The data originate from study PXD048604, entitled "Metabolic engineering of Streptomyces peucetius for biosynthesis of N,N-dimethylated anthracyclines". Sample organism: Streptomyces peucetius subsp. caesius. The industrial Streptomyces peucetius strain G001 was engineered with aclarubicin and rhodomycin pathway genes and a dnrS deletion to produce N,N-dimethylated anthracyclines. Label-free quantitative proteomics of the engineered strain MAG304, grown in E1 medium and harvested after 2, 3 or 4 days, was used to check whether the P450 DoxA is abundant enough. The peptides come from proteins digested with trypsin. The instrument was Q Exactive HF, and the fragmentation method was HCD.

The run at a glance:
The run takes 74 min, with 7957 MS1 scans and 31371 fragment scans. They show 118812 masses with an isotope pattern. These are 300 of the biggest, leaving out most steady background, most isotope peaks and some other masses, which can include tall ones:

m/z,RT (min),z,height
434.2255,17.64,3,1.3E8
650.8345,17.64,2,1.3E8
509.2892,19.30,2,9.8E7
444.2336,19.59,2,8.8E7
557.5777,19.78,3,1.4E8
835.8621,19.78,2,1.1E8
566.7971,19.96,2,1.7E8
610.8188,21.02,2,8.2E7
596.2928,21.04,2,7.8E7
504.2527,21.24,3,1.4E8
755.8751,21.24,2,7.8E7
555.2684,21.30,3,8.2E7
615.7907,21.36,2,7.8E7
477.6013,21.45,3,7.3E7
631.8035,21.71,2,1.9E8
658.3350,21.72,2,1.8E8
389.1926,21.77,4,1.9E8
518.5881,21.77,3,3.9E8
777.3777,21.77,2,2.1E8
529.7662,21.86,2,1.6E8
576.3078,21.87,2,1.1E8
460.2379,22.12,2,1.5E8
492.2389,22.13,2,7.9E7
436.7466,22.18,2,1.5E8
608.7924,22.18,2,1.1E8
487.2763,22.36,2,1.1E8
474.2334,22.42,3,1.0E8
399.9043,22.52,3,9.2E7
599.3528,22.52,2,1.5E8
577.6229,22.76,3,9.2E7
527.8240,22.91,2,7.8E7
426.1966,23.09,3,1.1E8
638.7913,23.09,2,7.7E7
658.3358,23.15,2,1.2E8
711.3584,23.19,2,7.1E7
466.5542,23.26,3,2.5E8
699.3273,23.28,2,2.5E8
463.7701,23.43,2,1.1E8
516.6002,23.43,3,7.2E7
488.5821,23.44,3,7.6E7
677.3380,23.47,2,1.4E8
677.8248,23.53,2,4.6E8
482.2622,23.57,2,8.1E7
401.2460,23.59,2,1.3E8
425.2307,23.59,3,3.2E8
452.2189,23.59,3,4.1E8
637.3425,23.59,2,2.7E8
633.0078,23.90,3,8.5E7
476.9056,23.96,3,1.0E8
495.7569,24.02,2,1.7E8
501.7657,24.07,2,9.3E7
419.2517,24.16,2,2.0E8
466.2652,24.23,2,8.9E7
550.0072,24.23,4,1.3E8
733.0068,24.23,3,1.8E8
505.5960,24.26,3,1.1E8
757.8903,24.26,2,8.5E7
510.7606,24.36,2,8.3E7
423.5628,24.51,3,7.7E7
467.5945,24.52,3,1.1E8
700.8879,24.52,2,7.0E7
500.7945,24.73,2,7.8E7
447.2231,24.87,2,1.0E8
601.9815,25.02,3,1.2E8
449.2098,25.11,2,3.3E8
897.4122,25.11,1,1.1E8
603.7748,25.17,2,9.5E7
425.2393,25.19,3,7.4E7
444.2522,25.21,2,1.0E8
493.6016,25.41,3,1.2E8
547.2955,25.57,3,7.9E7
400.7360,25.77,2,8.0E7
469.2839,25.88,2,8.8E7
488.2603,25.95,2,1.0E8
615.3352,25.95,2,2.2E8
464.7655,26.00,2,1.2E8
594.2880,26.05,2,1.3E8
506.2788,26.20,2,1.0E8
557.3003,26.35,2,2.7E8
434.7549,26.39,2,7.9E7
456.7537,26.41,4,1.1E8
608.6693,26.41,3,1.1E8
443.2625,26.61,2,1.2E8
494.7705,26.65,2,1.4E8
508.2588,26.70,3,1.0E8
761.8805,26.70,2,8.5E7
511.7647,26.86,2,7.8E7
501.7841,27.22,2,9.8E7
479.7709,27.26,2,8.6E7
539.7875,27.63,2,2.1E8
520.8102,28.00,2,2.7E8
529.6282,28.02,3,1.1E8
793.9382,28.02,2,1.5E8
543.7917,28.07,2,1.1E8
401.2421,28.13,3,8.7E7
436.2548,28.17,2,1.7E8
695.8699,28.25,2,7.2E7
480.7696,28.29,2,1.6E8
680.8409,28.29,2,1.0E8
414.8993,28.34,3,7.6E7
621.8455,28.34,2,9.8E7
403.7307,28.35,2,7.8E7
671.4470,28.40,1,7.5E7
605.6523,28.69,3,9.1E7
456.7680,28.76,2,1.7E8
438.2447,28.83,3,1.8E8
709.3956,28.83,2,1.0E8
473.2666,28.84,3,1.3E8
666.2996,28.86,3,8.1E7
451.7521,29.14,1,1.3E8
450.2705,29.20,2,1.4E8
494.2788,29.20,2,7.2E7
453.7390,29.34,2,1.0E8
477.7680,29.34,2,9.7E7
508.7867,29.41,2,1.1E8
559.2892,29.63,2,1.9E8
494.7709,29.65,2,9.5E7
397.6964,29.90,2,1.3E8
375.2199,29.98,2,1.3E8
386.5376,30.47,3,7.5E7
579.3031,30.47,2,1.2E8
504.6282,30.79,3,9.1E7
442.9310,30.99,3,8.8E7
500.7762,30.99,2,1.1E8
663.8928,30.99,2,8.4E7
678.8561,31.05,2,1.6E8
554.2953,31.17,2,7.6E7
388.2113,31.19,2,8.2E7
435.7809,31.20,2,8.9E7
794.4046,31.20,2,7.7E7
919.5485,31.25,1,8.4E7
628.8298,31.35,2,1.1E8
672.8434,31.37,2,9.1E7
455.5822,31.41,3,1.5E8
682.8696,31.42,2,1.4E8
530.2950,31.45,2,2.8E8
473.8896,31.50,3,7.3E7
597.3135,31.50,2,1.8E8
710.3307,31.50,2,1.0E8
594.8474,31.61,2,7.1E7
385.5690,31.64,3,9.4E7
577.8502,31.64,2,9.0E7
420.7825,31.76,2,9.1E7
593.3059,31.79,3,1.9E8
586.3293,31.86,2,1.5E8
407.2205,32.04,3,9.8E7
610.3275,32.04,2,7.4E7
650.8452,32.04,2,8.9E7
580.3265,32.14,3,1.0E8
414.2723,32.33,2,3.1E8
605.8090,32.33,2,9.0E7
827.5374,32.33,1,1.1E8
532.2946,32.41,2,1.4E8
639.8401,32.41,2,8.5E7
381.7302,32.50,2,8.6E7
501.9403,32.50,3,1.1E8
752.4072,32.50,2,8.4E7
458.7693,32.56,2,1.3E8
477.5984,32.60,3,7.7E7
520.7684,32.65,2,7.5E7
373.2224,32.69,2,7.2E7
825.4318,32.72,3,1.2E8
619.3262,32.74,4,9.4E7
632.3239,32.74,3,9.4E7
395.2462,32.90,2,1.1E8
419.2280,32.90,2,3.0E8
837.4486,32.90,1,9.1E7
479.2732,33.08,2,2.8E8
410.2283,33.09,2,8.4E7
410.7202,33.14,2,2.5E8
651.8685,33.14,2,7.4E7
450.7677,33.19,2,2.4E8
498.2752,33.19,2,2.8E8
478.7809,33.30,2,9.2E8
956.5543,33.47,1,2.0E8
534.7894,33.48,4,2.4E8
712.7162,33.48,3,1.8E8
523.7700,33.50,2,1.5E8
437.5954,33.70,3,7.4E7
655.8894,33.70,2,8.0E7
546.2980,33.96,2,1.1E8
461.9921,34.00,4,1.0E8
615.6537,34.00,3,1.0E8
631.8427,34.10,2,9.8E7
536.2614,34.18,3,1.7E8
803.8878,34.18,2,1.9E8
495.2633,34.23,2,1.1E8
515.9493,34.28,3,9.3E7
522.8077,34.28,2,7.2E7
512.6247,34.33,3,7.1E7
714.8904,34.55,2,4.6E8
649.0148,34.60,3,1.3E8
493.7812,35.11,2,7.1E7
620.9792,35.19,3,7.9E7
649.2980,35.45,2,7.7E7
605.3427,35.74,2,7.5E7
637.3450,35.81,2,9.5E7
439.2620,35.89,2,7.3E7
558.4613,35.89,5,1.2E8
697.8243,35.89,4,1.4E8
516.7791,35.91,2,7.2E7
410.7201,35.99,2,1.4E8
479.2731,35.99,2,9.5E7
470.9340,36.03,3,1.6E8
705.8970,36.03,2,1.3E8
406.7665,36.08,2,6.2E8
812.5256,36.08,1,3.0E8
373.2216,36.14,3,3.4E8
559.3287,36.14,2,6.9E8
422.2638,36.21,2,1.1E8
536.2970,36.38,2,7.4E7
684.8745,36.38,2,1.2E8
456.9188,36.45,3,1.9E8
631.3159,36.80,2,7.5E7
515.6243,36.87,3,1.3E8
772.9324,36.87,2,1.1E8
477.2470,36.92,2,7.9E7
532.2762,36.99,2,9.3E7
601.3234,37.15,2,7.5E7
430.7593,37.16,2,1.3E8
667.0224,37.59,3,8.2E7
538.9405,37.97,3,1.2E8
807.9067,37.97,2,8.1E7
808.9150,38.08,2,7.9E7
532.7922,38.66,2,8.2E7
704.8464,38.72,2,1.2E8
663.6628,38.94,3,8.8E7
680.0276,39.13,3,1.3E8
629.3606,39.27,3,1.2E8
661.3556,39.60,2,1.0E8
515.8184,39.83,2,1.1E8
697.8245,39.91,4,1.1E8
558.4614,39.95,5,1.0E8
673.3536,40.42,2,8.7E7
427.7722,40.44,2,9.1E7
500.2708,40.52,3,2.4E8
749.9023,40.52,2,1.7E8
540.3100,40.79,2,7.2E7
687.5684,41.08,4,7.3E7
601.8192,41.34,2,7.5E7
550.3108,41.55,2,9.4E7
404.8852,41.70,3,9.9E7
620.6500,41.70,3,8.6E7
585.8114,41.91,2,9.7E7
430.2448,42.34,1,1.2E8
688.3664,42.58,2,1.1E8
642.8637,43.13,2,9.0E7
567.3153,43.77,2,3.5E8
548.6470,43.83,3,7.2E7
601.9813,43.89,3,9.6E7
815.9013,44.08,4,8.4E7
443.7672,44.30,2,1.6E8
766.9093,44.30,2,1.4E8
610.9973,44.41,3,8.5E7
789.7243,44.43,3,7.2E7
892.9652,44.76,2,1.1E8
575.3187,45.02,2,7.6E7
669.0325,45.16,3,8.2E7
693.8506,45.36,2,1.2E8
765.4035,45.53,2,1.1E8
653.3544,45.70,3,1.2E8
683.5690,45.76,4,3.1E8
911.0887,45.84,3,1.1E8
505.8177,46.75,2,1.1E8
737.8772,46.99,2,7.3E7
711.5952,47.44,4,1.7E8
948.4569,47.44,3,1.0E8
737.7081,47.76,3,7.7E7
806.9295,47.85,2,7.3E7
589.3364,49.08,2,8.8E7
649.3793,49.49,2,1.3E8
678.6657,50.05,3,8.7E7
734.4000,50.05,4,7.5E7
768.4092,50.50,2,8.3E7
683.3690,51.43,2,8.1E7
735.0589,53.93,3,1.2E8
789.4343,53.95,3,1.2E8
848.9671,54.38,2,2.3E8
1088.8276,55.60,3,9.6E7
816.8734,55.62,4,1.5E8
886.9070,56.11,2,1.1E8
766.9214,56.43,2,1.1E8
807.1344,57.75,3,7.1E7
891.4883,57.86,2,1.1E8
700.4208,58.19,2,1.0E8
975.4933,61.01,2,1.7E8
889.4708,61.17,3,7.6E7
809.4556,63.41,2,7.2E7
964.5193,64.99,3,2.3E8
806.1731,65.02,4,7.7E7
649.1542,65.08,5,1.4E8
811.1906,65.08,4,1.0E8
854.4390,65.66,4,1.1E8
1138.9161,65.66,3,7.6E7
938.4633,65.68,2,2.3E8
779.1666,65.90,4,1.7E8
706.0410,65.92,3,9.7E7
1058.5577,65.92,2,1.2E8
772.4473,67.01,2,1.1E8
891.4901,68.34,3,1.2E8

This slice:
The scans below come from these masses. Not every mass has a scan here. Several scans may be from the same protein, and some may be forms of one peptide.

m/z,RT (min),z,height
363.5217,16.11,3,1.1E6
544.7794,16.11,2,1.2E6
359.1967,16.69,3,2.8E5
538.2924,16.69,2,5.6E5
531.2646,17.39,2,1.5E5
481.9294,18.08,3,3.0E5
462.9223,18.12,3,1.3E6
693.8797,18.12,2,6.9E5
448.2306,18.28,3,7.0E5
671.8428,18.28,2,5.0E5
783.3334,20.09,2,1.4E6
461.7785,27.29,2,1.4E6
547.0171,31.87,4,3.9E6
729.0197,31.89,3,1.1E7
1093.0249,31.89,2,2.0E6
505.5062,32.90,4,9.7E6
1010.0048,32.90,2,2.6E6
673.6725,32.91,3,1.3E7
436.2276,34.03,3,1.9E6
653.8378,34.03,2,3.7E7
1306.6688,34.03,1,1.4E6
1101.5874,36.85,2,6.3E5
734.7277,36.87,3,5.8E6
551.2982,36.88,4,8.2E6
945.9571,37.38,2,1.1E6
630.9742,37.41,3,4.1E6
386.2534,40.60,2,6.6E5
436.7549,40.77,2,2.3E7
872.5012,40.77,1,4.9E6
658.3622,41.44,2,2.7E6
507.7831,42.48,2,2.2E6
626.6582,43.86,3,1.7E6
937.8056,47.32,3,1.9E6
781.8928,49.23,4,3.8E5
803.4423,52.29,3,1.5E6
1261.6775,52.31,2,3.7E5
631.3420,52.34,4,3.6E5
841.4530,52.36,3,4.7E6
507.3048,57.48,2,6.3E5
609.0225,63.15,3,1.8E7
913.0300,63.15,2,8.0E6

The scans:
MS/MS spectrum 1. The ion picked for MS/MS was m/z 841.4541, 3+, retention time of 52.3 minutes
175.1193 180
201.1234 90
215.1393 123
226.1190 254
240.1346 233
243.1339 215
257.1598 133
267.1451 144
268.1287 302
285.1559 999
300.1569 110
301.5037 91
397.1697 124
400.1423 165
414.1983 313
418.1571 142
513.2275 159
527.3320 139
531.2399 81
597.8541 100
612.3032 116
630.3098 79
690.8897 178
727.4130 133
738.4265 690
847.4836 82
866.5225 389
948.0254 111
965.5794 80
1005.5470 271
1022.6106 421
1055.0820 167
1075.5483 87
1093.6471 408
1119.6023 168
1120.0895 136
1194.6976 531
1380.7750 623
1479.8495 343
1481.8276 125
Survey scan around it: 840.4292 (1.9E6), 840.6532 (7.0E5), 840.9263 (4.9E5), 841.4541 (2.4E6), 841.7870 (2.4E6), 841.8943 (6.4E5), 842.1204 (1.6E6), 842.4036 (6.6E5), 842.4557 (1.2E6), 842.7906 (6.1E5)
Top candidate: NGLEVDSNTIVWTAGVKPNPALAR
Estimated confidence: secure
From: NAD(P)/FAD-dependent oxidoreductase (OGH68_14210, A0ABY6I8F8)
Identified fragments: 175.1193 (y1), 215.1393 (int. TI), 243.1339 (int. LE), 257.1598 (a3), 267.1451 (b3-H2O), 268.1287 (b3-NH3), 285.1559 (b3), 300.1569 (int. GLE), 397.1697 (b4-NH3), 414.1983 (b4), 418.1571 (int. DSNT), 527.3320 (y5), 597.8541 (y12 2+), 690.8897 (y13 2+), 738.4265 (y7), 847.4836 (y16 2+), 866.5225 (y8), 948.0254 (y18 2+), 965.5794 (y9), 1005.5470 (y19 2+), 1022.6106 (y10), 1055.0820 (y20 2+), 1093.6471 (y11), 1119.6023 (y21 2+), 1194.6976 (y12), 1380.7750 (y13), 1479.8495 (y14)

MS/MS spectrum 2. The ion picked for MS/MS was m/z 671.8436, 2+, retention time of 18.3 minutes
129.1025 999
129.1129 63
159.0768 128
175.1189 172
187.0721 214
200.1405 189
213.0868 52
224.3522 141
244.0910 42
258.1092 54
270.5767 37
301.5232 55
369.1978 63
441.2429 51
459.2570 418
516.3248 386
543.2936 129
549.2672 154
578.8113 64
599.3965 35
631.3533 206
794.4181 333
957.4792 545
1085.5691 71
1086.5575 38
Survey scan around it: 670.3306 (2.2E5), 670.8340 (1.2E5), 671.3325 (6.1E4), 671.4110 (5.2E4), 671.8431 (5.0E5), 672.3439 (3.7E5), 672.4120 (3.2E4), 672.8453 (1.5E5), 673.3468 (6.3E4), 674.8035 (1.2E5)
Top candidate: DAAKYYN[+0.9840]NVKR
Estimated confidence: probable
From: NAD(P)/FAD-dependent oxidoreductase (OGH68_14210, A0ABY6I8F8)
Identified fragments: 129.1129 (imm. R), 159.0768 (a2), 175.1189 (y1), 187.0721 (b2), 200.1405 (int. AK), 258.1092 (b3), 516.3248 (y4), 543.2936 (y8 2+), 549.2672 (b5), 578.8113 (y9 2+), 631.3533 (y5), 794.4181 (y6), 957.4792 (y7), 1085.5691 (y8)

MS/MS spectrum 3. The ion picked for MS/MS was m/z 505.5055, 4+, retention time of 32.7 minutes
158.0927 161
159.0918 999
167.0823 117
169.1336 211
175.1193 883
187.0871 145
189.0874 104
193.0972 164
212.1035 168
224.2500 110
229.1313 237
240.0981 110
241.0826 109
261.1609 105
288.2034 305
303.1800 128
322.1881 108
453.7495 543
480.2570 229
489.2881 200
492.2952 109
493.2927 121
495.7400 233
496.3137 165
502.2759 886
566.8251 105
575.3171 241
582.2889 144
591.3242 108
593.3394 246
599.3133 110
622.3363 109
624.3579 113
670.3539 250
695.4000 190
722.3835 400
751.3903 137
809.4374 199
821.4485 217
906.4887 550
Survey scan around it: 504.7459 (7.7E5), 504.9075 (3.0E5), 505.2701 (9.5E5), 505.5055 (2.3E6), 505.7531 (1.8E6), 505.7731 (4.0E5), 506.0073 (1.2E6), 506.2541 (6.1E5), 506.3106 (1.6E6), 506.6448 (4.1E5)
Top candidate: KAGVENAWC[+57.0215]PPNAQHALR
Estimated confidence: secure
From: NAD(P)/FAD-dependent oxidoreductase (OGH68_14210, A0ABY6I8F8)
Identified fragments: 158.0927 (y1-NH3), 159.0918 (imm. W), 175.1193 (y1), 212.1035 (int. PN), 288.2034 (y2), 322.1881 (int. HAL), 453.7495 (y8 2+), 502.2759 (y9 2+), 582.2889 (y10 2+), 599.3133 (b6), 624.3579 (y5), 670.3539 (b7), 695.4000 (y6), 809.4374 (y7), 906.4887 (y8)

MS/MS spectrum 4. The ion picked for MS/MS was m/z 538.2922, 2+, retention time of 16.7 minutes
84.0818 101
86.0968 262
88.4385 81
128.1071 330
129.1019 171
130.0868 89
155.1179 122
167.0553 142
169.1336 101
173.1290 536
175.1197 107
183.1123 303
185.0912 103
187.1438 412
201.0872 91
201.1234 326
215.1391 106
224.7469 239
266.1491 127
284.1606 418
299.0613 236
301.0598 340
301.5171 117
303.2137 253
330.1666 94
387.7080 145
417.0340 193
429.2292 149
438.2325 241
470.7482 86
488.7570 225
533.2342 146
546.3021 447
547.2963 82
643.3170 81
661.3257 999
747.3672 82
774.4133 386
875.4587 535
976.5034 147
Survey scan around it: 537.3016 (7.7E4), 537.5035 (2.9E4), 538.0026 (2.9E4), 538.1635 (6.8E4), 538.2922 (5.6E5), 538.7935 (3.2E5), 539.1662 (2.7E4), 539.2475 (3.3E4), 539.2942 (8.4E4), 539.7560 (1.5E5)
Top candidate: VTTIDQDRK
Estimated confidence: secure
From: NAD(P)/FAD-dependent oxidoreductase (OGH68_14210, A0ABY6I8F8)
Identified fragments: 84.0818 (imm. K-NH3), 86.0968 (imm. L/I), 129.1019 (y1-H2O), 130.0868 (y1-NH3), 173.1290 (a2), 183.1123 (b2-H2O), 187.1438 (int. TI-CO), 201.1234 (b2), 215.1391 (int. TI), 284.1606 (b3-H2O), 303.2137 (y2), 330.1666 (int. TID), 387.7080 (y6 2+), 429.2292 (y7-H2O 2+), 438.2325 (y7 2+), 488.7570 (y8 2+), 546.3021 (y4), 643.3170 (y5-H2O), 661.3257 (y5), 774.4133 (y6), 875.4587 (y7), 976.5034 (y8)

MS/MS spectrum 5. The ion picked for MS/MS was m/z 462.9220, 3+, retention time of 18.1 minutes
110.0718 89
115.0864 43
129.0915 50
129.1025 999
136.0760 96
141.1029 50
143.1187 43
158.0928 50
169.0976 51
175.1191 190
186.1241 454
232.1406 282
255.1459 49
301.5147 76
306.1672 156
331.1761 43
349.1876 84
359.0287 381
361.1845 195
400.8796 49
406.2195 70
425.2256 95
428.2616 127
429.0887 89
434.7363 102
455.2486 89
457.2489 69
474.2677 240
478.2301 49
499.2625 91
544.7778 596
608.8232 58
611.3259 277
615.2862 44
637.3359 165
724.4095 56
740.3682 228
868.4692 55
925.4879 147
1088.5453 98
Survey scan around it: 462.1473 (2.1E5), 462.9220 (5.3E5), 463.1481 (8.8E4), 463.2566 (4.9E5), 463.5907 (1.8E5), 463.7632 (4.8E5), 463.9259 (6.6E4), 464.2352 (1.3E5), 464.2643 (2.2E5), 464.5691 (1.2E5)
Top candidate: LGKYGKEHLEGR
Estimated confidence: secure
From: NAD(P)/FAD-dependent oxidoreductase (OGH68_14210, A0ABY6I8F8)
Identified fragments: 110.0718 (imm. H), 136.0760 (imm. Y), 141.1029 (b3-H2O 2+), 143.1187 (a2), 158.0928 (y1-NH3), 175.1191 (y1), 186.1241 (int. GK), 232.1406 (y2), 306.1672 (y5 2+), 349.1876 (int. GKY), 361.1845 (y3), 406.2195 (y10 3+), 425.2256 (y11 3+), 434.7363 (y7 2+), 457.2489 (b8 2+), 474.2677 (y4), 478.2301 (int. YGKE), 544.7778 (y9 2+), 608.8232 (y10 2+), 611.3259 (y5), 637.3359 (y11 2+), 740.3682 (y6), 868.4692 (y7), 925.4879 (y8), 1088.5453 (y9)

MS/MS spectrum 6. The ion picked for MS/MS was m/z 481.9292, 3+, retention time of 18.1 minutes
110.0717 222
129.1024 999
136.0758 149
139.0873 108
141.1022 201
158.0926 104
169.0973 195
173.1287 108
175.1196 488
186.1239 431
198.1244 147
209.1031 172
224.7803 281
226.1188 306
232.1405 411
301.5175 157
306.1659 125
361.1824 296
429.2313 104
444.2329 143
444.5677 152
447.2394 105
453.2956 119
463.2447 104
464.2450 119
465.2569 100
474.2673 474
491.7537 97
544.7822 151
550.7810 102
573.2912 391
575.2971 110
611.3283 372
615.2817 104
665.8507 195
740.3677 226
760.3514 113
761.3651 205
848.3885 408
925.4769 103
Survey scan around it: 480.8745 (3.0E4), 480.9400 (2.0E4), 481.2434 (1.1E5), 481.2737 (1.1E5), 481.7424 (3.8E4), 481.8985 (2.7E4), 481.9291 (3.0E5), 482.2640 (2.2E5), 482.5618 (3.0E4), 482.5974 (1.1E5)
Compared with scan 5, this peptide measures about 57.02 Da heavier. The peaks in common include scan 5's y1, y2, y3, y4, y5, y5 2+ and y6. Shifted by that mass, divided by the ion's charge: that scan's y7 to 925.4769, y7 2+ to 463.2447, y9 2+ to 573.2912, y11 2+ to 665.8507, y11 3+ to 444.2329.
Top candidate: LGKYGK[+57.0215]EHLEGR
Estimated confidence: uncertain
Alternatives: LGK[+57.0215]YGKEHLEGR [outside chance]
The site of the modification is ambiguous.
From: NAD(P)/FAD-dependent oxidoreductase (OGH68_14210, A0ABY6I8F8), if the peptide is right
Identified fragments (best match): 110.0717 (imm. H), 136.0758 (imm. Y), 141.1022 (b3-H2O 2+), 158.0926 (y1-NH3), 175.1196 (y1), 186.1239 (int. GK), 232.1405 (y2), 306.1659 (y5 2+), 361.1824 (y3), 444.2329 (y11 3+), 444.5677 (y11 3+ isotope), 463.2447 (y7 2+), 474.2673 (y4), 491.7537 (y8 2+), 573.2912 (y9 2+), 611.3283 (y5), 665.8507 (y11 2+), 740.3677 (y6), 925.4769 (y7)

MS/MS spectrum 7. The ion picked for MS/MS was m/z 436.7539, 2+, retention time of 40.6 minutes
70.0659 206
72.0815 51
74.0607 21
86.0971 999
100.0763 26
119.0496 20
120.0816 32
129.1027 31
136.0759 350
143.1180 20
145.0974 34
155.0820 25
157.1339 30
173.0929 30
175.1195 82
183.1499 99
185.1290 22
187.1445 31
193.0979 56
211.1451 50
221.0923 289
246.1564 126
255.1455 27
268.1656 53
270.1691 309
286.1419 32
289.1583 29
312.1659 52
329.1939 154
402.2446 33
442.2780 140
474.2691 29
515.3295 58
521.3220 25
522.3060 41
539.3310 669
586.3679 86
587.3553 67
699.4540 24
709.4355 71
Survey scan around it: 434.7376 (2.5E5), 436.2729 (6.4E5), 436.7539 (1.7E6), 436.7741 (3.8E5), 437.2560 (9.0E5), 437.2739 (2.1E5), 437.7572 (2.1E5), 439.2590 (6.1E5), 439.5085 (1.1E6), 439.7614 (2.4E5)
Top candidate: YGLPLGPR
Estimated confidence: secure
From: NAD(P)/FAD-dependent oxidoreductase (OGH68_14210, A0ABY6I8F8)
Identified fragments: 70.0659 (imm. P), 86.0971 (imm. L/I), 136.0759 (imm. Y), 155.0820 (int. GP), 175.1195 (y1), 183.1499 (int. LP-CO), 193.0979 (a2), 211.1451 (int. LP), 221.0923 (b2), 255.1455 (y2-NH3), 268.1656 (int. GLP), 270.1691 (y5 2+), 312.1659 (y3-NH3), 329.1939 (y3), 442.2780 (y4), 522.3060 (y5-NH3), 539.3310 (y5), 709.4355 (y7)

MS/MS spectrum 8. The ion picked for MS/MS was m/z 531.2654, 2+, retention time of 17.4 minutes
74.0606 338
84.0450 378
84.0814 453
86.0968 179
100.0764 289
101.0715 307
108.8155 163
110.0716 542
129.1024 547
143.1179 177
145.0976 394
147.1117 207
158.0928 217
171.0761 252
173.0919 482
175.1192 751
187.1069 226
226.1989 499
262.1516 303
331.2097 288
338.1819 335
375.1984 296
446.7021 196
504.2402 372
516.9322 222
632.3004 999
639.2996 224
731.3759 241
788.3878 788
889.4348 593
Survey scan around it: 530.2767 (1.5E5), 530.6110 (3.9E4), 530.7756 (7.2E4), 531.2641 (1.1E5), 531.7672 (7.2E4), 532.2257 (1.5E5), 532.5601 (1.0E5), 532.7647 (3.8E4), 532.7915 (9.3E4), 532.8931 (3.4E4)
Top candidate: ATTGVQEAER
Estimated confidence: secure
Identified fragments: 74.0606 (imm. T), 84.0450 (imm. E-H2O), 101.0715 (imm. Q), 145.0976 (a2), 158.0928 (y1-NH3), 173.0919 (b2), 175.1192 (y1), 375.1984 (y3), 504.2402 (y4), 632.3004 (y5), 731.3759 (y6), 788.3878 (y7), 889.4348 (y8)

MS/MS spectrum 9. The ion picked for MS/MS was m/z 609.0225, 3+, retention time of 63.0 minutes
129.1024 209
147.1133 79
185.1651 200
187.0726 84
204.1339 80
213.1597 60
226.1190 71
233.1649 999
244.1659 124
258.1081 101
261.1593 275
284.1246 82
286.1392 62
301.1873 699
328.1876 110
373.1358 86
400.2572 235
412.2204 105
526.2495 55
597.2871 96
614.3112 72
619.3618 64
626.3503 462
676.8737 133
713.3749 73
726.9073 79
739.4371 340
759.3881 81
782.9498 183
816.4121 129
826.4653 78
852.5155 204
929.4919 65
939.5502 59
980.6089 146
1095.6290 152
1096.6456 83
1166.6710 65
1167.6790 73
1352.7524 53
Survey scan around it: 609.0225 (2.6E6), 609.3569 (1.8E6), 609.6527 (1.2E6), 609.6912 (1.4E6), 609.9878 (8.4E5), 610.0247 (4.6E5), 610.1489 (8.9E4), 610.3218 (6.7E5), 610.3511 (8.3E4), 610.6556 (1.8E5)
Top candidate: FILVDAADKILPEVGPK
Estimated confidence: secure
From: NAD(P)/FAD-dependent oxidoreductase (OGH68_14210, A0ABY6I8F8)
Identified fragments: 129.1024 (y1-H2O), 147.1133 (y1), 185.1651 (int. LV-CO), 187.0726 (int. DA), 213.1597 (int. LV), 233.1649 (a2), 244.1659 (y2), 258.1081 (int. DAA), 261.1593 (b2), 286.1392 (int. VDA), 301.1873 (y3), 328.1876 (int. LVD), 373.1358 (int. DAAD), 400.2572 (y4), 619.3618 (y12 2+), 626.3503 (y6), 676.8737 (y13 2+), 739.4371 (y7), 782.9498 (y15 2+), 852.5155 (y8), 980.6089 (y9), 1095.6290 (y10), 1166.6710 (y11), 1167.6790 (y11 isotope), 1352.7524 (y13)

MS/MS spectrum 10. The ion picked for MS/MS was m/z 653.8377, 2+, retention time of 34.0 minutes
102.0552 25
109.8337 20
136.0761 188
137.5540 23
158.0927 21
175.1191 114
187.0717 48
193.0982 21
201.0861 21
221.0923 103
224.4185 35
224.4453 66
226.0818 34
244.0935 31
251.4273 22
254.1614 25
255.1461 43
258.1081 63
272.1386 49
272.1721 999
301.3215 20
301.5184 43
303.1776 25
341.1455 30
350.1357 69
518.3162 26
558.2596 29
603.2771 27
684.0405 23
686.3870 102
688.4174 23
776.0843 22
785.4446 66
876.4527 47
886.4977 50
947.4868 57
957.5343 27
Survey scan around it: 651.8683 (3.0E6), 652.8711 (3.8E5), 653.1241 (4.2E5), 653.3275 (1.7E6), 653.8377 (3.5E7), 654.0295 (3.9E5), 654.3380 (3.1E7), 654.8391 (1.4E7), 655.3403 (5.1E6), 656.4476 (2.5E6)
Top candidate: YGEATVTVVDPR
Estimated confidence: secure
From: NAD(P)/FAD-dependent oxidoreductase (OGH68_14210, A0ABY6I8F8)
Identified fragments: 102.0552 (imm. E), 136.0761 (imm. Y), 158.0927 (y1-NH3), 175.1191 (y1), 187.0717 (int. GE), 193.0982 (a2), 201.0861 (int. EA), 221.0923 (b2), 254.1614 (y2-H2O), 255.1461 (y2-NH3), 258.1081 (int. GEA), 272.1721 (y2), 350.1357 (b3), 603.2771 (b6-H2O), 686.3870 (y6), 785.4446 (y7), 886.4977 (y8), 957.5343 (y9)

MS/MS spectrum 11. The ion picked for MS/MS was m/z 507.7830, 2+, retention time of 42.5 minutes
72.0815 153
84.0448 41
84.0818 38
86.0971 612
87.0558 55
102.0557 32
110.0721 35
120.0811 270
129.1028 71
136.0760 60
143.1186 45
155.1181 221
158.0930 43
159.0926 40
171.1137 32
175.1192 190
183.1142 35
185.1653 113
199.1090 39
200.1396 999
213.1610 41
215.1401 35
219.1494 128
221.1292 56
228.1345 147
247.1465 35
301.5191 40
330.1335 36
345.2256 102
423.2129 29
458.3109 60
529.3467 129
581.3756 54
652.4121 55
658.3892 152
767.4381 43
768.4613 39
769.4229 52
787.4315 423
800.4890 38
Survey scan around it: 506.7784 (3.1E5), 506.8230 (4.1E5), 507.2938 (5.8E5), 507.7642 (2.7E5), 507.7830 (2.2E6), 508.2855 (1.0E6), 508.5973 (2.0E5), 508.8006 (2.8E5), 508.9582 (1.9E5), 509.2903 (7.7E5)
Top candidate: [+57.0215]-GIEEAIGLR
Estimated confidence: uncertain
From: NAD(P)/FAD-dependent oxidoreductase (OGH68_14210, A0ABY6I8F8), if the peptide is right
Identified fragments: 84.0448 (imm. E-H2O), 86.0971 (imm. L/I), 87.0558 (a1), 102.0557 (imm. E), 143.1186 (int. IG-CO), 158.0930 (y1-NH3), 171.1137 (int. IG), 175.1192 (y1), 200.1396 (a2), 228.1345 (b2), 345.2256 (y3), 458.3109 (y4), 529.3467 (y5), 658.3892 (y6), 769.4229 (y7-H2O), 787.4315 (y7)

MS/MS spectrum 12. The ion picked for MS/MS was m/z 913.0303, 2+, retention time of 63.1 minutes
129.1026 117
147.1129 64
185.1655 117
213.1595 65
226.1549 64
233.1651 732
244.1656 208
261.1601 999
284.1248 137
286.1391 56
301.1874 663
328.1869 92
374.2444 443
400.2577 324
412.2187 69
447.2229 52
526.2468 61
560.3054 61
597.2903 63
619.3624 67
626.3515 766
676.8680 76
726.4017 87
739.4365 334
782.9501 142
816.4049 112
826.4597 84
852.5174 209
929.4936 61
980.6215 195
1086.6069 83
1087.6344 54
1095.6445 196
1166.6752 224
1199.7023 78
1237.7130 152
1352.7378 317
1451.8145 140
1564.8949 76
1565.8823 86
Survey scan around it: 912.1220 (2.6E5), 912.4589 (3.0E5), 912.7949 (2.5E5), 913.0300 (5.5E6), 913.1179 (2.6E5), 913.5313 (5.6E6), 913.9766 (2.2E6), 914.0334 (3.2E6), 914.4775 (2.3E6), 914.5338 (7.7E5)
Same neutral mass as scan 9, at another charge and at about the same time. The peaks in common include that scan's y8, y9, y10, y11, y12 2+, y13, y13 2+ and y15 2+.
Top candidate: FILVDAADKILPEVGPK
Estimated confidence: secure
From: NAD(P)/FAD-dependent oxidoreductase (OGH68_14210, A0ABY6I8F8)
Identified fragments: 129.1026 (y1-H2O), 147.1129 (y1), 185.1655 (int. LV-CO), 213.1595 (int. LV), 226.1549 (y2-H2O), 233.1651 (a2), 244.1656 (y2), 261.1601 (b2), 286.1391 (int. VDA), 301.1874 (y3), 328.1869 (int. LVD), 374.2444 (b3), 400.2577 (y4), 619.3624 (y12 2+), 626.3515 (y6), 676.8680 (y13 2+), 726.4017 (y14 2+), 739.4365 (y7), 782.9501 (y15 2+), 852.5174 (y8), 980.6215 (y9), 1086.6069 (b10), 1095.6445 (y10), 1166.6752 (y11), 1199.7023 (b11), 1237.7130 (y12), 1352.7378 (y13), 1451.8145 (y14), 1564.8949 (y15)

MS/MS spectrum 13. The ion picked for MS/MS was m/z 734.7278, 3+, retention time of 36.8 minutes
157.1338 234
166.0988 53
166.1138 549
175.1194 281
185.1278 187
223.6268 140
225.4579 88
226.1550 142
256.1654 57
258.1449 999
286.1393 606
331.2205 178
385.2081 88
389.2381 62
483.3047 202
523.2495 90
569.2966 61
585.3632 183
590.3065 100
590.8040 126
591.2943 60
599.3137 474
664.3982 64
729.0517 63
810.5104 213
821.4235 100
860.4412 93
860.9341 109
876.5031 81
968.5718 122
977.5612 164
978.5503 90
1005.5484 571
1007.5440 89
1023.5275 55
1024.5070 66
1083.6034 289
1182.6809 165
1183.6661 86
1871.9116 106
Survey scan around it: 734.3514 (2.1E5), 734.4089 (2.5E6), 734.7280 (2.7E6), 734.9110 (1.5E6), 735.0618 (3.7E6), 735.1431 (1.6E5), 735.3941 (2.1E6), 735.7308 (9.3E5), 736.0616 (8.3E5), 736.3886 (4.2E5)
Top candidate: ALAARPPQAEPPLLSEDDRR
Estimated confidence: probable
Identified fragments: 157.1338 (a2), 166.1138 (y2 2+), 175.1194 (y1), 185.1278 (b2), 223.6268 (y3 2+), 256.1654 (b3), 331.2205 (y2), 483.3047 (b5), 523.2495 (int. PPQAE), 590.3065 (y10-H2O 2+), 590.8040 (y10-NH3 2+), 599.3137 (y10 2+), 729.0517 (parent-NH3 3+), 860.4412 (y15 2+), 876.5031 (b9), 1005.5484 (b10)

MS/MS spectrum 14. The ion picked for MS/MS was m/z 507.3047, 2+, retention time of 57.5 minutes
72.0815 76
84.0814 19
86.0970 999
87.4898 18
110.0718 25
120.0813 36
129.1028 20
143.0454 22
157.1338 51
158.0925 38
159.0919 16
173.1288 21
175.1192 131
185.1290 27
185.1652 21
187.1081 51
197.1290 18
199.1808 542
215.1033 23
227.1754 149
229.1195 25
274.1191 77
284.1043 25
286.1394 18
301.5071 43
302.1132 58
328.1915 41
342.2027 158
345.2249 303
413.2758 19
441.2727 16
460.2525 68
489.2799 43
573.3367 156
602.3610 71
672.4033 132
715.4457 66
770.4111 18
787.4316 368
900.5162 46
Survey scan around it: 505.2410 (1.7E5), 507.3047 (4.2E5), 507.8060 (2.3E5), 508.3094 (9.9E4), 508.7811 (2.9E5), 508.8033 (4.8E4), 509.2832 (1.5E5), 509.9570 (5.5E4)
Top candidate: LLDVLDGLR
Estimated confidence: secure
Identified fragments: 72.0815 (imm. V), 86.0970 (imm. L/I), 158.0925 (y1-NH3), 175.1192 (y1), 187.1081 (int. DV-CO), 199.1808 (a2), 215.1033 (int. DV), 227.1754 (b2), 229.1195 (int. LD), 286.1394 (int. LDG), 342.2027 (b3), 345.2249 (y3), 413.2758 (a4), 441.2727 (b4), 460.2525 (y4), 573.3367 (y5), 672.4033 (y6), 770.4111 (y7-NH3), 787.4316 (y7), 900.5162 (y8)

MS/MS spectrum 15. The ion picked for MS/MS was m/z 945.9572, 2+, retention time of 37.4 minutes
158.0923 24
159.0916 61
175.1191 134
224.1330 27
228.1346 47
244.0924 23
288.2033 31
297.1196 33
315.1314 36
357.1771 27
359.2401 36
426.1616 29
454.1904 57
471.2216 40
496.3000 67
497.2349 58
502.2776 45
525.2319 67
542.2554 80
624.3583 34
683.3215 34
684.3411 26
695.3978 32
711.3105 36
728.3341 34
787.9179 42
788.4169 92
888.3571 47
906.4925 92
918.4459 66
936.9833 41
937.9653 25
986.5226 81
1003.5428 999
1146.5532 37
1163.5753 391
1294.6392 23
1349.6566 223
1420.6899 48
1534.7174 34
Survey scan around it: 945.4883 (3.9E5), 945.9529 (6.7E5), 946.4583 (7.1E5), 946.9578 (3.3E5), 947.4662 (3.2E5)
Relative to scan 3, the neutral mass is about 128.09 Da lighter. The peaks in common include scan 3's y1, y2, y5, y6, y8 and y9 2+. Moved by the same mass: scan 3's b6 to 471.2216 (b5 here), b7 to 542.2554 (b6 here).
Top candidate: AGVENAWC[+57.0215]PPNAQHALR
Estimated confidence: secure
From: NAD(P)/FAD-dependent oxidoreductase (OGH68_14210, A0ABY6I8F8)
Identified fragments: 158.0923 (y1-NH3), 159.0916 (imm. W), 175.1191 (y1), 228.1346 (b3), 244.0924 (int. EN), 288.2033 (y2), 297.1196 (int. ENA-H2O), 315.1314 (int. ENA), 357.1771 (b4), 359.2401 (y3), 454.1904 (b5-NH3), 471.2216 (b5), 496.3000 (y4), 502.2776 (y9 2+), 525.2319 (b6-NH3), 542.2554 (b6), 624.3583 (y5), 695.3978 (y6), 711.3105 (b7-NH3), 728.3341 (b7), 906.4925 (y8), 986.5226 (y9-NH3), 1003.5428 (y9), 1146.5532 (y10-NH3), 1163.5753 (y10), 1349.6566 (y11), 1420.6899 (y12)

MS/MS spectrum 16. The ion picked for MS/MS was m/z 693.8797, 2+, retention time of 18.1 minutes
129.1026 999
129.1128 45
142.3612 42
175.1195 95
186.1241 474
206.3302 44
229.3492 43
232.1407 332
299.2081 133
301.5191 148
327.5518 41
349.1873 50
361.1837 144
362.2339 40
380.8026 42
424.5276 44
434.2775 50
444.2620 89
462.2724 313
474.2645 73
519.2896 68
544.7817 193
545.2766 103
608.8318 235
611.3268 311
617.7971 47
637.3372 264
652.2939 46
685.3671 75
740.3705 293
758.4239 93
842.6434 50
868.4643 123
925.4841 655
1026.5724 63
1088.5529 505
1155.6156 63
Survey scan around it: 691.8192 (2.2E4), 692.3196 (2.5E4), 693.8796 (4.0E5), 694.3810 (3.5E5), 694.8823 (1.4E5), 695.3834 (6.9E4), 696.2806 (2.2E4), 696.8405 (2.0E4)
Same neutral mass as scan 5, at another charge and at about the same time. The peaks in common include that scan's y5, y6, y7, y8, y9, y9 2+, y10 2+ and y11 2+.
Top candidate: LGKYGKEHLEGR
Estimated confidence: secure
From: NAD(P)/FAD-dependent oxidoreductase (OGH68_14210, A0ABY6I8F8)
Identified fragments: 129.1128 (imm. R), 175.1195 (y1), 186.1241 (int. GK), 232.1407 (y2), 299.2081 (b3), 349.1873 (int. GKY), 361.1837 (y3), 434.2775 (a4), 444.2620 (b4-H2O), 462.2724 (b4), 474.2645 (y4), 519.2896 (b5), 544.7817 (y9 2+), 608.8318 (y10 2+), 611.3268 (y5), 637.3372 (y11 2+), 685.3671 (parent-NH3 2+), 740.3705 (y6), 758.4239 (b7-H2O), 868.4643 (y7), 925.4841 (y8), 1026.5724 (b9), 1088.5529 (y9), 1155.6156 (b10)

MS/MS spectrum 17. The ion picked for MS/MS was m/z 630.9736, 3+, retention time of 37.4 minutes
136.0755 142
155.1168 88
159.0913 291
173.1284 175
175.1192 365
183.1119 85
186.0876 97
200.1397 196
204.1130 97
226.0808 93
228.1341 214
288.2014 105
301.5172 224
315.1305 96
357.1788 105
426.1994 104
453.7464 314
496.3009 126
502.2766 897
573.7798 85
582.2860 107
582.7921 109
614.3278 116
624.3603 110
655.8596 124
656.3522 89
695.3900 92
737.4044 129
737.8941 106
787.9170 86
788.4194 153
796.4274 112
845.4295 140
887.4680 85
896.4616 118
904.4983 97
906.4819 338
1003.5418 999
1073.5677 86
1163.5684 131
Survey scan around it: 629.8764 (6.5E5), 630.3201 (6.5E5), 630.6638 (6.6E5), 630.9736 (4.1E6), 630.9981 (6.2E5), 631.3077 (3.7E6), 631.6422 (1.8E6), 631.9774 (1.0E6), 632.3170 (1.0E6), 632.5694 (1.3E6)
Same neutral mass as scan 15, in a different charge state and at about the same time. Recurring here: scan 15's y2, y4, y5, y6, y8, y9, y9 2+ and y10.
Top candidate: AGVENAWC[+57.0215]PPNAQHALR
Estimated confidence: secure
From: NAD(P)/FAD-dependent oxidoreductase (OGH68_14210, A0ABY6I8F8)
Identified fragments: 159.0913 (imm. W), 175.1192 (y1), 186.0876 (int. NA), 200.1397 (a3), 228.1341 (b3), 288.2014 (y2), 315.1305 (int. ENA), 357.1788 (b4), 453.7464 (y8 2+), 496.3009 (y4), 502.2766 (y9 2+), 573.7798 (y10-NH3 2+), 582.2860 (y10 2+), 582.7921 (y10 2+ isotope), 624.3603 (y5), 695.3900 (y6), 906.4819 (y8), 1003.5418 (y9), 1163.5684 (y10)

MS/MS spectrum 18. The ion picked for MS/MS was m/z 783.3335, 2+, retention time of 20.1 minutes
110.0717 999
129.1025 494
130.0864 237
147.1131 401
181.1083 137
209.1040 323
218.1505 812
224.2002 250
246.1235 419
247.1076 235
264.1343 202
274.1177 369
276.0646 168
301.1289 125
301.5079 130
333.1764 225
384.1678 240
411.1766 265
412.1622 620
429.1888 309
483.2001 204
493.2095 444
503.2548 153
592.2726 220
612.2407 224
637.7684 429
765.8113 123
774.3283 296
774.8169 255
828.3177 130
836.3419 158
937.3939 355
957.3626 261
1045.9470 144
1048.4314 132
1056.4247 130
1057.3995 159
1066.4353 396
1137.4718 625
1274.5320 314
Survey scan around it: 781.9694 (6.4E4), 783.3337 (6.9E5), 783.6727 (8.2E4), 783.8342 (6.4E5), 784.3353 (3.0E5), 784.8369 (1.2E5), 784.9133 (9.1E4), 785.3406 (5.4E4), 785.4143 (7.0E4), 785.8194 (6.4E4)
Top candidate: unassigned

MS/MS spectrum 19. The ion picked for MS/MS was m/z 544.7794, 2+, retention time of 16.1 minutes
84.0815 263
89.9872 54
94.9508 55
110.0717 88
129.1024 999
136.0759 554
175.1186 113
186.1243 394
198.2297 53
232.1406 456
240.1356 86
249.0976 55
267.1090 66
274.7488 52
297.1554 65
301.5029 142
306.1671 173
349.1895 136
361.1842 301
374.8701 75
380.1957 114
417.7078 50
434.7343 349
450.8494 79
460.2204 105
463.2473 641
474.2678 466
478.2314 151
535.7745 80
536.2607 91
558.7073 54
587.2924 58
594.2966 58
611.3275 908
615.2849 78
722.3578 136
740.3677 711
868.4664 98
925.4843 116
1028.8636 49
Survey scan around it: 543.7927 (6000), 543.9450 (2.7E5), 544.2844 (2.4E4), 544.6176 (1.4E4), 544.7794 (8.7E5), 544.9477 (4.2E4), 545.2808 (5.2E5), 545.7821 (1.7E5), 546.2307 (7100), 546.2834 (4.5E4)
Compared with scan 5, the neutral mass is about 298.20 Da lighter. The peaks in common include scan 5's y3, y4, y5, y5 2+, y6, y7, y7 2+ and y8.
Top candidate: YGKEHLEGR
Estimated confidence: secure
From: NAD(P)/FAD-dependent oxidoreductase (OGH68_14210, A0ABY6I8F8)
Identified fragments: 84.0815 (imm. K-NH3), 110.0717 (imm. H), 136.0759 (imm. Y), 175.1186 (y1), 186.1243 (int. GK), 232.1406 (y2), 249.0976 (int. EH-H2O), 267.1090 (int. EH), 306.1671 (y5 2+), 349.1895 (b3), 361.1842 (y3), 380.1957 (int. EHL), 434.7343 (y7 2+), 460.2204 (b4-H2O), 463.2473 (y8 2+), 474.2678 (y4), 478.2314 (b4), 535.7745 (parent-H2O 2+), 536.2607 (parent-NH3 2+), 587.2924 (a5), 594.2966 (y5-NH3), 611.3275 (y5), 615.2849 (b5), 722.3578 (y6-H2O), 740.3677 (y6), 868.4664 (y7), 925.4843 (y8)

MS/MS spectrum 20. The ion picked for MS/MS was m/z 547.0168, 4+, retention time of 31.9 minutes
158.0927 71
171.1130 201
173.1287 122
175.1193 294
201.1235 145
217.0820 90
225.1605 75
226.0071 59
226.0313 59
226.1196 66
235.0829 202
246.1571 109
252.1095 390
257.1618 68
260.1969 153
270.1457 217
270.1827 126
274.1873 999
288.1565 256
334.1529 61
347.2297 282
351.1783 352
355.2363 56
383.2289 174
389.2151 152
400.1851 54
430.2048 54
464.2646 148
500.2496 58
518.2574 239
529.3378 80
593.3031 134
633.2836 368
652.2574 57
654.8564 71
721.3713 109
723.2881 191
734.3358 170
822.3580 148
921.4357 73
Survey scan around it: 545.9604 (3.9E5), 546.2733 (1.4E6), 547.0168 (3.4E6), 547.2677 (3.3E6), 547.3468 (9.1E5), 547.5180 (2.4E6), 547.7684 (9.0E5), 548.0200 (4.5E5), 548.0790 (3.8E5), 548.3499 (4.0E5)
Top candidate: NHVLEQLDKADSTTDEDVR
Estimated confidence: secure
From: NAD(P)/FAD-dependent oxidoreductase (OGH68_14210, A0ABY6I8F8)
Identified fragments: 158.0927 (y1-NH3), 175.1193 (y1), 217.0820 (int. TD), 235.0829 (b2-NH3), 252.1095 (b2), 257.1618 (y2-NH3), 274.1873 (y2), 334.1529 (b3-NH3), 351.1783 (b3), 389.2151 (y3), 464.2646 (b4), 500.2496 (y4-H2O), 518.2574 (y4), 593.3031 (b5), 633.2836 (y5), 721.3713 (b6), 734.3358 (y6)
Looks chimeric with: VAVVAC[+57.0215]MDAR (2+, m/z 546.27): 171.1130 (b2), 246.1571 (y2), 270.1827 (b3), 652.2574 (y5), 723.2881 (y6), 822.3580 (y7), 921.4357 (y8)

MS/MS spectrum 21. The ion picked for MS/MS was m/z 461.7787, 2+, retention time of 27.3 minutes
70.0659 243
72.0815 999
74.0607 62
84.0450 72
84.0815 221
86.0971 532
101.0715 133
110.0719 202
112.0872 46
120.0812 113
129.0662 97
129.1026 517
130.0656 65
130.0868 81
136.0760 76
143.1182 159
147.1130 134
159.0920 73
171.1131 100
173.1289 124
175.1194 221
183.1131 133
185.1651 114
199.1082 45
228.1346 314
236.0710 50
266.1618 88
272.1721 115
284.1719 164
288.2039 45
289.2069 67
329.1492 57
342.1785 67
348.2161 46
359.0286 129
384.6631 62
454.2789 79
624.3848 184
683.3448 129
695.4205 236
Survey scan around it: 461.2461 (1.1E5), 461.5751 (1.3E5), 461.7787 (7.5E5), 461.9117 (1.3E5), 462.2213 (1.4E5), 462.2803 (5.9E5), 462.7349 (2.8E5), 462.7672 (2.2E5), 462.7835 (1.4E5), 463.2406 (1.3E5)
Top candidate: GAVAGLGLHK
Estimated confidence: secure
From: NAD(P)/FAD-dependent oxidoreductase (OGH68_14210, A0ABY6I8F8)
Identified fragments: 72.0815 (imm. V), 84.0815 (imm. K-NH3), 86.0971 (imm. L/I), 101.0715 (a2), 110.0719 (imm. H), 129.0662 (b2), 129.1026 (y1-H2O), 130.0868 (y1-NH3), 143.1182 (int. AV-CO), 147.1130 (y1), 171.1131 (int. AV), 228.1346 (b3), 266.1618 (y2-H2O), 284.1719 (y2), 348.2161 (y7 2+), 454.2789 (y4), 624.3848 (y6), 695.4205 (y7)

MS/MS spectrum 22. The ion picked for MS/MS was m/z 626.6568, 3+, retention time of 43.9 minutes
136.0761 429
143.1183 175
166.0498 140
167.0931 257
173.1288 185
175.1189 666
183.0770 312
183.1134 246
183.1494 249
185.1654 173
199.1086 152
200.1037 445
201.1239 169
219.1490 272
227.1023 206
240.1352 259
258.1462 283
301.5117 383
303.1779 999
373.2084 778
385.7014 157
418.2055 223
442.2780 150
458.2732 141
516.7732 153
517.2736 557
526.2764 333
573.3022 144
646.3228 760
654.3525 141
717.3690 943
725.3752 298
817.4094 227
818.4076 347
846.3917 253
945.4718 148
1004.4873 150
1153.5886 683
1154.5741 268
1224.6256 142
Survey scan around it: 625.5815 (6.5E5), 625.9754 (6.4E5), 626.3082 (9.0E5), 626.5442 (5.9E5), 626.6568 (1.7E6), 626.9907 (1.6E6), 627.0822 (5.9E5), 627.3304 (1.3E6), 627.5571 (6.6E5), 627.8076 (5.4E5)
Top candidate: AQFAVHAPPIEAEVDGAR
Estimated confidence: secure
From: PAS domain-containing protein (OGH68_18115, A0ABY6I872)
Identified fragments: 175.1189 (y1), 183.0770 (b2-NH3), 200.1037 (b2), 303.1779 (y3), 418.2055 (b4), 517.2736 (b5), 646.3228 (y6), 725.3752 (b7), 846.3917 (y8), 1153.5886 (y11), 1224.6256 (y12)

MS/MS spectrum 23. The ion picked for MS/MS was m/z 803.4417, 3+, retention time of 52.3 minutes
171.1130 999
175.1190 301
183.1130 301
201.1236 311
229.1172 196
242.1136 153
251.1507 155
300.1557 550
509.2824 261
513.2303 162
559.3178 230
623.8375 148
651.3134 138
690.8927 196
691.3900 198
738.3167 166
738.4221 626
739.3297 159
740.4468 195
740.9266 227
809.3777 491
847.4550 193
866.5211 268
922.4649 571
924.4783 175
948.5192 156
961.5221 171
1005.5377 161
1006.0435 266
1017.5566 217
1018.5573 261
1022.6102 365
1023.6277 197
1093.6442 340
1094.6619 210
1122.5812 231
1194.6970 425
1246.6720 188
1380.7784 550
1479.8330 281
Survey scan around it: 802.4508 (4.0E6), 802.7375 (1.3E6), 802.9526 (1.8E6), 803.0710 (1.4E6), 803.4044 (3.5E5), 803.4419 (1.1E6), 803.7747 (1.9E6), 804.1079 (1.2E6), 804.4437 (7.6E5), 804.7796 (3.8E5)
Compared with scan 1, this peptide measures about 114.04 Da lighter. The peaks in common include that scan's y8, y10, y11, y12, y13, y13 2+, y14 and y19 2+. Shifted by that mass: scan 1's b3 to 171.1130 (b2 here), b4 to 300.1557 (b3 here).
Top candidate: GLEVDSNTIVWTAGVKPNPALAR
Estimated confidence: secure
From: NAD(P)/FAD-dependent oxidoreductase (OGH68_14210, A0ABY6I8F8)
Identified fragments: 171.1130 (b2), 175.1190 (y1), 201.1236 (int. EV-CO), 229.1172 (int. EV), 300.1557 (b3), 690.8927 (y13 2+), 691.3900 (y13 2+ isotope), 738.4221 (y7), 866.5211 (y8), 1005.5377 (y19 2+), 1006.0435 (y19 2+ isotope), 1022.6102 (y10), 1093.6442 (y11), 1194.6970 (y12), 1380.7784 (y13), 1479.8330 (y14)

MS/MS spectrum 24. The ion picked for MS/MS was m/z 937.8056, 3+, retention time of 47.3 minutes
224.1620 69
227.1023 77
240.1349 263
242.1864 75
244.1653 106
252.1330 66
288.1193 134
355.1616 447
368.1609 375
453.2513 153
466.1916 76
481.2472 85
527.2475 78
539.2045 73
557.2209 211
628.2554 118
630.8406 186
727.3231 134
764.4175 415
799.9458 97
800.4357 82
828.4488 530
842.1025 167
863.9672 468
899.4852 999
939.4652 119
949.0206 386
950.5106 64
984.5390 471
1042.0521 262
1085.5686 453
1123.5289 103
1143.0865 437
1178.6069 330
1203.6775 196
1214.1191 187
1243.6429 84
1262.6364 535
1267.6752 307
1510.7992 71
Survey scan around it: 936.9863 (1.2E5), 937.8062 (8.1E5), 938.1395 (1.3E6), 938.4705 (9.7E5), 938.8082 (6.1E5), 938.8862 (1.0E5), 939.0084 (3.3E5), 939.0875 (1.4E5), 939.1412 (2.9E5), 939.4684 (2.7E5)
Top candidate: SAEPAADSDAVAAGAPGLPGREEVFATVR
Estimated confidence: secure
Identified fragments: 227.1023 (int. EP), 240.1349 (int. PAA), 288.1193 (b3), 355.1616 (int. PAAD), 527.2475 (b6), 557.2209 (int. PAADSD), 630.8406 (y11 2+), 764.4175 (y14 2+), 799.9458 (y15 2+), 828.4488 (y16 2+), 842.1025 (y26 3+), 863.9672 (y17 2+), 899.4852 (y18 2+), 949.0206 (y19 2+), 984.5390 (y20 2+), 1042.0521 (y21 2+), 1085.5686 (y22 2+), 1143.0865 (y23 2+), 1178.6069 (y24 2+), 1214.1191 (y25 2+), 1243.6429 (y11-NH3), 1262.6364 (y26 2+), 1510.7992 (y14-NH3)

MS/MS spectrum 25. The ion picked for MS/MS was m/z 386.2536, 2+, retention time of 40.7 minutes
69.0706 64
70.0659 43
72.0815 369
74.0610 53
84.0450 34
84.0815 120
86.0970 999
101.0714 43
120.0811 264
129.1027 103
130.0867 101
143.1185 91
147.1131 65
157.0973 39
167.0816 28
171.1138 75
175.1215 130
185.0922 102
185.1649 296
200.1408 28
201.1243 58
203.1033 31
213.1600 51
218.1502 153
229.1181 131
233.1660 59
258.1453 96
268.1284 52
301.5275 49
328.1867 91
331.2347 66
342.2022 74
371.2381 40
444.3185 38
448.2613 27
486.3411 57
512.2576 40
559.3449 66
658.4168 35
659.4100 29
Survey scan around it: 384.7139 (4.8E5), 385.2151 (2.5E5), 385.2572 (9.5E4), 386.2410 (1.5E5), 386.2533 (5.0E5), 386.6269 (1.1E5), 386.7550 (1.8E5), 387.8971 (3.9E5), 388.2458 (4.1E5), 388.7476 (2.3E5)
Top candidate: IVDLLAK
Estimated confidence: secure
From: PAS domain-containing protein (OGH68_18115, A0ABY6I872)
Identified fragments: 72.0815 (imm. V), 84.0815 (imm. K-NH3), 86.0970 (imm. L/I), 129.1027 (y1-H2O), 130.0867 (y1-NH3), 147.1131 (y1), 185.1649 (a2), 200.1408 (y2-H2O), 201.1243 (y2-NH3), 213.1600 (b2), 218.1502 (y2), 229.1181 (int. DL), 328.1867 (b3), 331.2347 (y3), 342.2022 (int. DLL), 444.3185 (y4), 559.3449 (y5), 658.4168 (y6)

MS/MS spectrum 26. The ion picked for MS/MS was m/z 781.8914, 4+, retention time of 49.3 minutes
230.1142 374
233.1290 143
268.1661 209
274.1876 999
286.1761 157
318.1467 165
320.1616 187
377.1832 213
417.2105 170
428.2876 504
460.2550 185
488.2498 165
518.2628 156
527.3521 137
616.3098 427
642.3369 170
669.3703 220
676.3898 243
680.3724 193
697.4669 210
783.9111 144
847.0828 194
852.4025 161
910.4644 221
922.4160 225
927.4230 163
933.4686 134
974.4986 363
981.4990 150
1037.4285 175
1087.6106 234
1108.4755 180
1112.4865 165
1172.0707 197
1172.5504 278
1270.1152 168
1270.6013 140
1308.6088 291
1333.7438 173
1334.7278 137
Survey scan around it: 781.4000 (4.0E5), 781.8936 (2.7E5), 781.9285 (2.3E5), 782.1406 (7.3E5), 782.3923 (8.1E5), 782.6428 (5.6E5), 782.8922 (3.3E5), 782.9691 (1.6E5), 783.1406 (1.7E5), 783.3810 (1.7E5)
Top candidate: GIEEAIGLRN[+0.9840]HVLEQLDKADSTTDEDVR
Estimated confidence: uncertain
Alternatives: GIEEAIGLRNHVLEQ[+0.9840]LDKADSTTDEDVR [outside chance]
The site of the modification is ambiguous.
From: NAD(P)/FAD-dependent oxidoreductase (OGH68_14210, A0ABY6I8F8), if the peptide is right
Identified fragments (best match): 274.1876 (y2), 518.2628 (y4), 852.4025 (y15-H2O 2+), 922.4160 (y8), 1037.4285 (y9), 1108.4755 (y10)

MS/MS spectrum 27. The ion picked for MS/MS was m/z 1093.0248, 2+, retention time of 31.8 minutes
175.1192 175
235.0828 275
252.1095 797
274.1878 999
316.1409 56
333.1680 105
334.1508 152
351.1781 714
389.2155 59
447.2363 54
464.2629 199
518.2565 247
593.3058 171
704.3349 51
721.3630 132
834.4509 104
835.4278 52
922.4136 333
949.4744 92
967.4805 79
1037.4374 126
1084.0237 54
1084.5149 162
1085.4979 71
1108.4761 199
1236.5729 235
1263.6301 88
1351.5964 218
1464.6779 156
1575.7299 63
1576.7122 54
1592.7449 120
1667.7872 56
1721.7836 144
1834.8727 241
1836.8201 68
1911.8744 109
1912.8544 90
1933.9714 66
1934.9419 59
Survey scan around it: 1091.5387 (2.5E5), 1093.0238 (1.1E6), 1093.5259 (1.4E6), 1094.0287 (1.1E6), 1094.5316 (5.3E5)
Same neutral mass as scan 20, at another charge and at about the same time. The peaks in common include that scan's b3, b4, b5, b6, y1, y2, y3 and y4.
Top candidate: NHVLEQLDKADSTTDEDVR
Estimated confidence: secure
From: NAD(P)/FAD-dependent oxidoreductase (OGH68_14210, A0ABY6I8F8)
Identified fragments: 175.1192 (y1), 235.0828 (b2-NH3), 252.1095 (b2), 274.1878 (y2), 333.1680 (b3-H2O), 334.1508 (b3-NH3), 351.1781 (b3), 389.2155 (y3), 447.2363 (b4-NH3), 464.2629 (b4), 518.2565 (y4), 593.3058 (b5), 704.3349 (b6-NH3), 721.3630 (b6), 834.4509 (b7), 922.4136 (y8), 949.4744 (b8), 967.4805 (y17 2+), 1037.4374 (y9), 1084.0237 (parent-H2O 2+), 1084.5149 (parent-NH3 2+), 1108.4761 (y10), 1236.5729 (y11), 1263.6301 (b11), 1351.5964 (y12), 1464.6779 (y13), 1575.7299 (y14-NH3), 1592.7449 (y14), 1667.7872 (b15), 1721.7836 (y15), 1834.8727 (y16), 1911.8744 (b17)

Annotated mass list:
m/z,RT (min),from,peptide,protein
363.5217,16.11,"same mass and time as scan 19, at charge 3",YGKEHLEGR,NAD(P)/FAD-dependent oxidoreductase (A0ABY6I8F8)
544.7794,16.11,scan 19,YGKEHLEGR,NAD(P)/FAD-dependent oxidoreductase (A0ABY6I8F8)
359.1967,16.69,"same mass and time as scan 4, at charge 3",VTTIDQDRK,NAD(P)/FAD-dependent oxidoreductase (A0ABY6I8F8)
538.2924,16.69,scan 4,VTTIDQDRK,NAD(P)/FAD-dependent oxidoreductase (A0ABY6I8F8)
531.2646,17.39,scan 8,ATTGVQEAER,-
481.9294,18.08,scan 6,LGKYGK[+57.0215]EHLEGR (uncertain),"NAD(P)/FAD-dependent oxidoreductase (A0ABY6I8F8), if the peptide is right"
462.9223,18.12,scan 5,LGKYGKEHLEGR,NAD(P)/FAD-dependent oxidoreductase (A0ABY6I8F8)
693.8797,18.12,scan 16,LGKYGKEHLEGR,NAD(P)/FAD-dependent oxidoreductase (A0ABY6I8F8)
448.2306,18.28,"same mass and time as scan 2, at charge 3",DAAKYYN[+0.9840]NVKR,NAD(P)/FAD-dependent oxidoreductase (A0ABY6I8F8)
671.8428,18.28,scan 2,DAAKYYN[+0.9840]NVKR,NAD(P)/FAD-dependent oxidoreductase (A0ABY6I8F8)
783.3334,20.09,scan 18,unknown,-
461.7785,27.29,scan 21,GAVAGLGLHK,NAD(P)/FAD-dependent oxidoreductase (A0ABY6I8F8)
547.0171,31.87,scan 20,NHVLEQLDKADSTTDEDVR,NAD(P)/FAD-dependent oxidoreductase (A0ABY6I8F8)
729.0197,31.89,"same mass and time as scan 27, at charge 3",NHVLEQLDKADSTTDEDVR,NAD(P)/FAD-dependent oxidoreductase (A0ABY6I8F8)
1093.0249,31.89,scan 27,NHVLEQLDKADSTTDEDVR,NAD(P)/FAD-dependent oxidoreductase (A0ABY6I8F8)
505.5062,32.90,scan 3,KAGVENAWC[+57.0215]PPNAQHALR,NAD(P)/FAD-dependent oxidoreductase (A0ABY6I8F8)
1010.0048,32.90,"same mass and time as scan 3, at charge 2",KAGVENAWC[+57.0215]PPNAQHALR,NAD(P)/FAD-dependent oxidoreductase (A0ABY6I8F8)
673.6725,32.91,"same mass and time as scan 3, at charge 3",KAGVENAWC[+57.0215]PPNAQHALR,NAD(P)/FAD-dependent oxidoreductase (A0ABY6I8F8)
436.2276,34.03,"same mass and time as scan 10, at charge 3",YGEATVTVVDPR,NAD(P)/FAD-dependent oxidoreductase (A0ABY6I8F8)
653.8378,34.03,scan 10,YGEATVTVVDPR,NAD(P)/FAD-dependent oxidoreductase (A0ABY6I8F8)
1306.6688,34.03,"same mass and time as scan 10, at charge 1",YGEATVTVVDPR,NAD(P)/FAD-dependent oxidoreductase (A0ABY6I8F8)
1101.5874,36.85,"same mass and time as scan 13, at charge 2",ALAARPPQAEPPLLSEDDRR,-
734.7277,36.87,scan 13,ALAARPPQAEPPLLSEDDRR,-
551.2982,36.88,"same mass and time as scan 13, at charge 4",ALAARPPQAEPPLLSEDDRR,-
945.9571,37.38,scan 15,AGVENAWC[+57.0215]PPNAQHALR,NAD(P)/FAD-dependent oxidoreductase (A0ABY6I8F8)
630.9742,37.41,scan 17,AGVENAWC[+57.0215]PPNAQHALR,NAD(P)/FAD-dependent oxidoreductase (A0ABY6I8F8)
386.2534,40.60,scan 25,IVDLLAK,PAS domain-containing protein (A0ABY6I872)
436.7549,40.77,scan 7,YGLPLGPR,NAD(P)/FAD-dependent oxidoreductase (A0ABY6I8F8)
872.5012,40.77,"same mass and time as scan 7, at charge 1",YGLPLGPR,NAD(P)/FAD-dependent oxidoreductase (A0ABY6I8F8)
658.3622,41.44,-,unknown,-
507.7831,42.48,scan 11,[+57.0215]-GIEEAIGLR (uncertain),"NAD(P)/FAD-dependent oxidoreductase (A0ABY6I8F8), if the peptide is right"
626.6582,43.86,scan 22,AQFAVHAPPIEAEVDGAR,PAS domain-containing protein (A0ABY6I872)
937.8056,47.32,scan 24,SAEPAADSDAVAAGAPGLPGREEVFATVR,-
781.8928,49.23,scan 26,GIEEAIGLRN[+0.9840]HVLEQLDKADSTTDEDVR (only a guess),"NAD(P)/FAD-dependent oxidoreductase (A0ABY6I8F8), if the peptide is right"
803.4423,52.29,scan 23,GLEVDSNTIVWTAGVKPNPALAR,NAD(P)/FAD-dependent oxidoreductase (A0ABY6I8F8)
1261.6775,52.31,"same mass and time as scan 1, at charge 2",NGLEVDSNTIVWTAGVKPNPALAR,NAD(P)/FAD-dependent oxidoreductase (A0ABY6I8F8)
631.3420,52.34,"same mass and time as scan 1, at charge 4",NGLEVDSNTIVWTAGVKPNPALAR,NAD(P)/FAD-dependent oxidoreductase (A0ABY6I8F8)
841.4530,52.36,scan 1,NGLEVDSNTIVWTAGVKPNPALAR,NAD(P)/FAD-dependent oxidoreductase (A0ABY6I8F8)
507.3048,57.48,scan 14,LLDVLDGLR,-
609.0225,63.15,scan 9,FILVDAADKILPEVGPK,NAD(P)/FAD-dependent oxidoreductase (A0ABY6I8F8)
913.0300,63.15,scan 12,FILVDAADKILPEVGPK,NAD(P)/FAD-dependent oxidoreductase (A0ABY6I8F8)

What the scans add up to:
- Scans 1, 2, 3, 4, 5, 7, 9, 10, 12, 15, 16, 17, 19, 20, 21, 23 and 27: 13 peptides of NAD(P)/FAD-dependent oxidoreductase (OGH68_14210, A0ABY6I8F8). These scans cover residues 31-42, 82-90, 143-161, 189-199, 204-232, 254-285, 318-335 and 362-371 of its 459 residues. Scans 6, 11 and 26 may belong here too.
- Scans 22 and 25: 2 peptides of PAS domain-containing protein (OGH68_18115, A0ABY6I872). These scans cover residues 445-462 and 1363-1369 of its 1373 residues.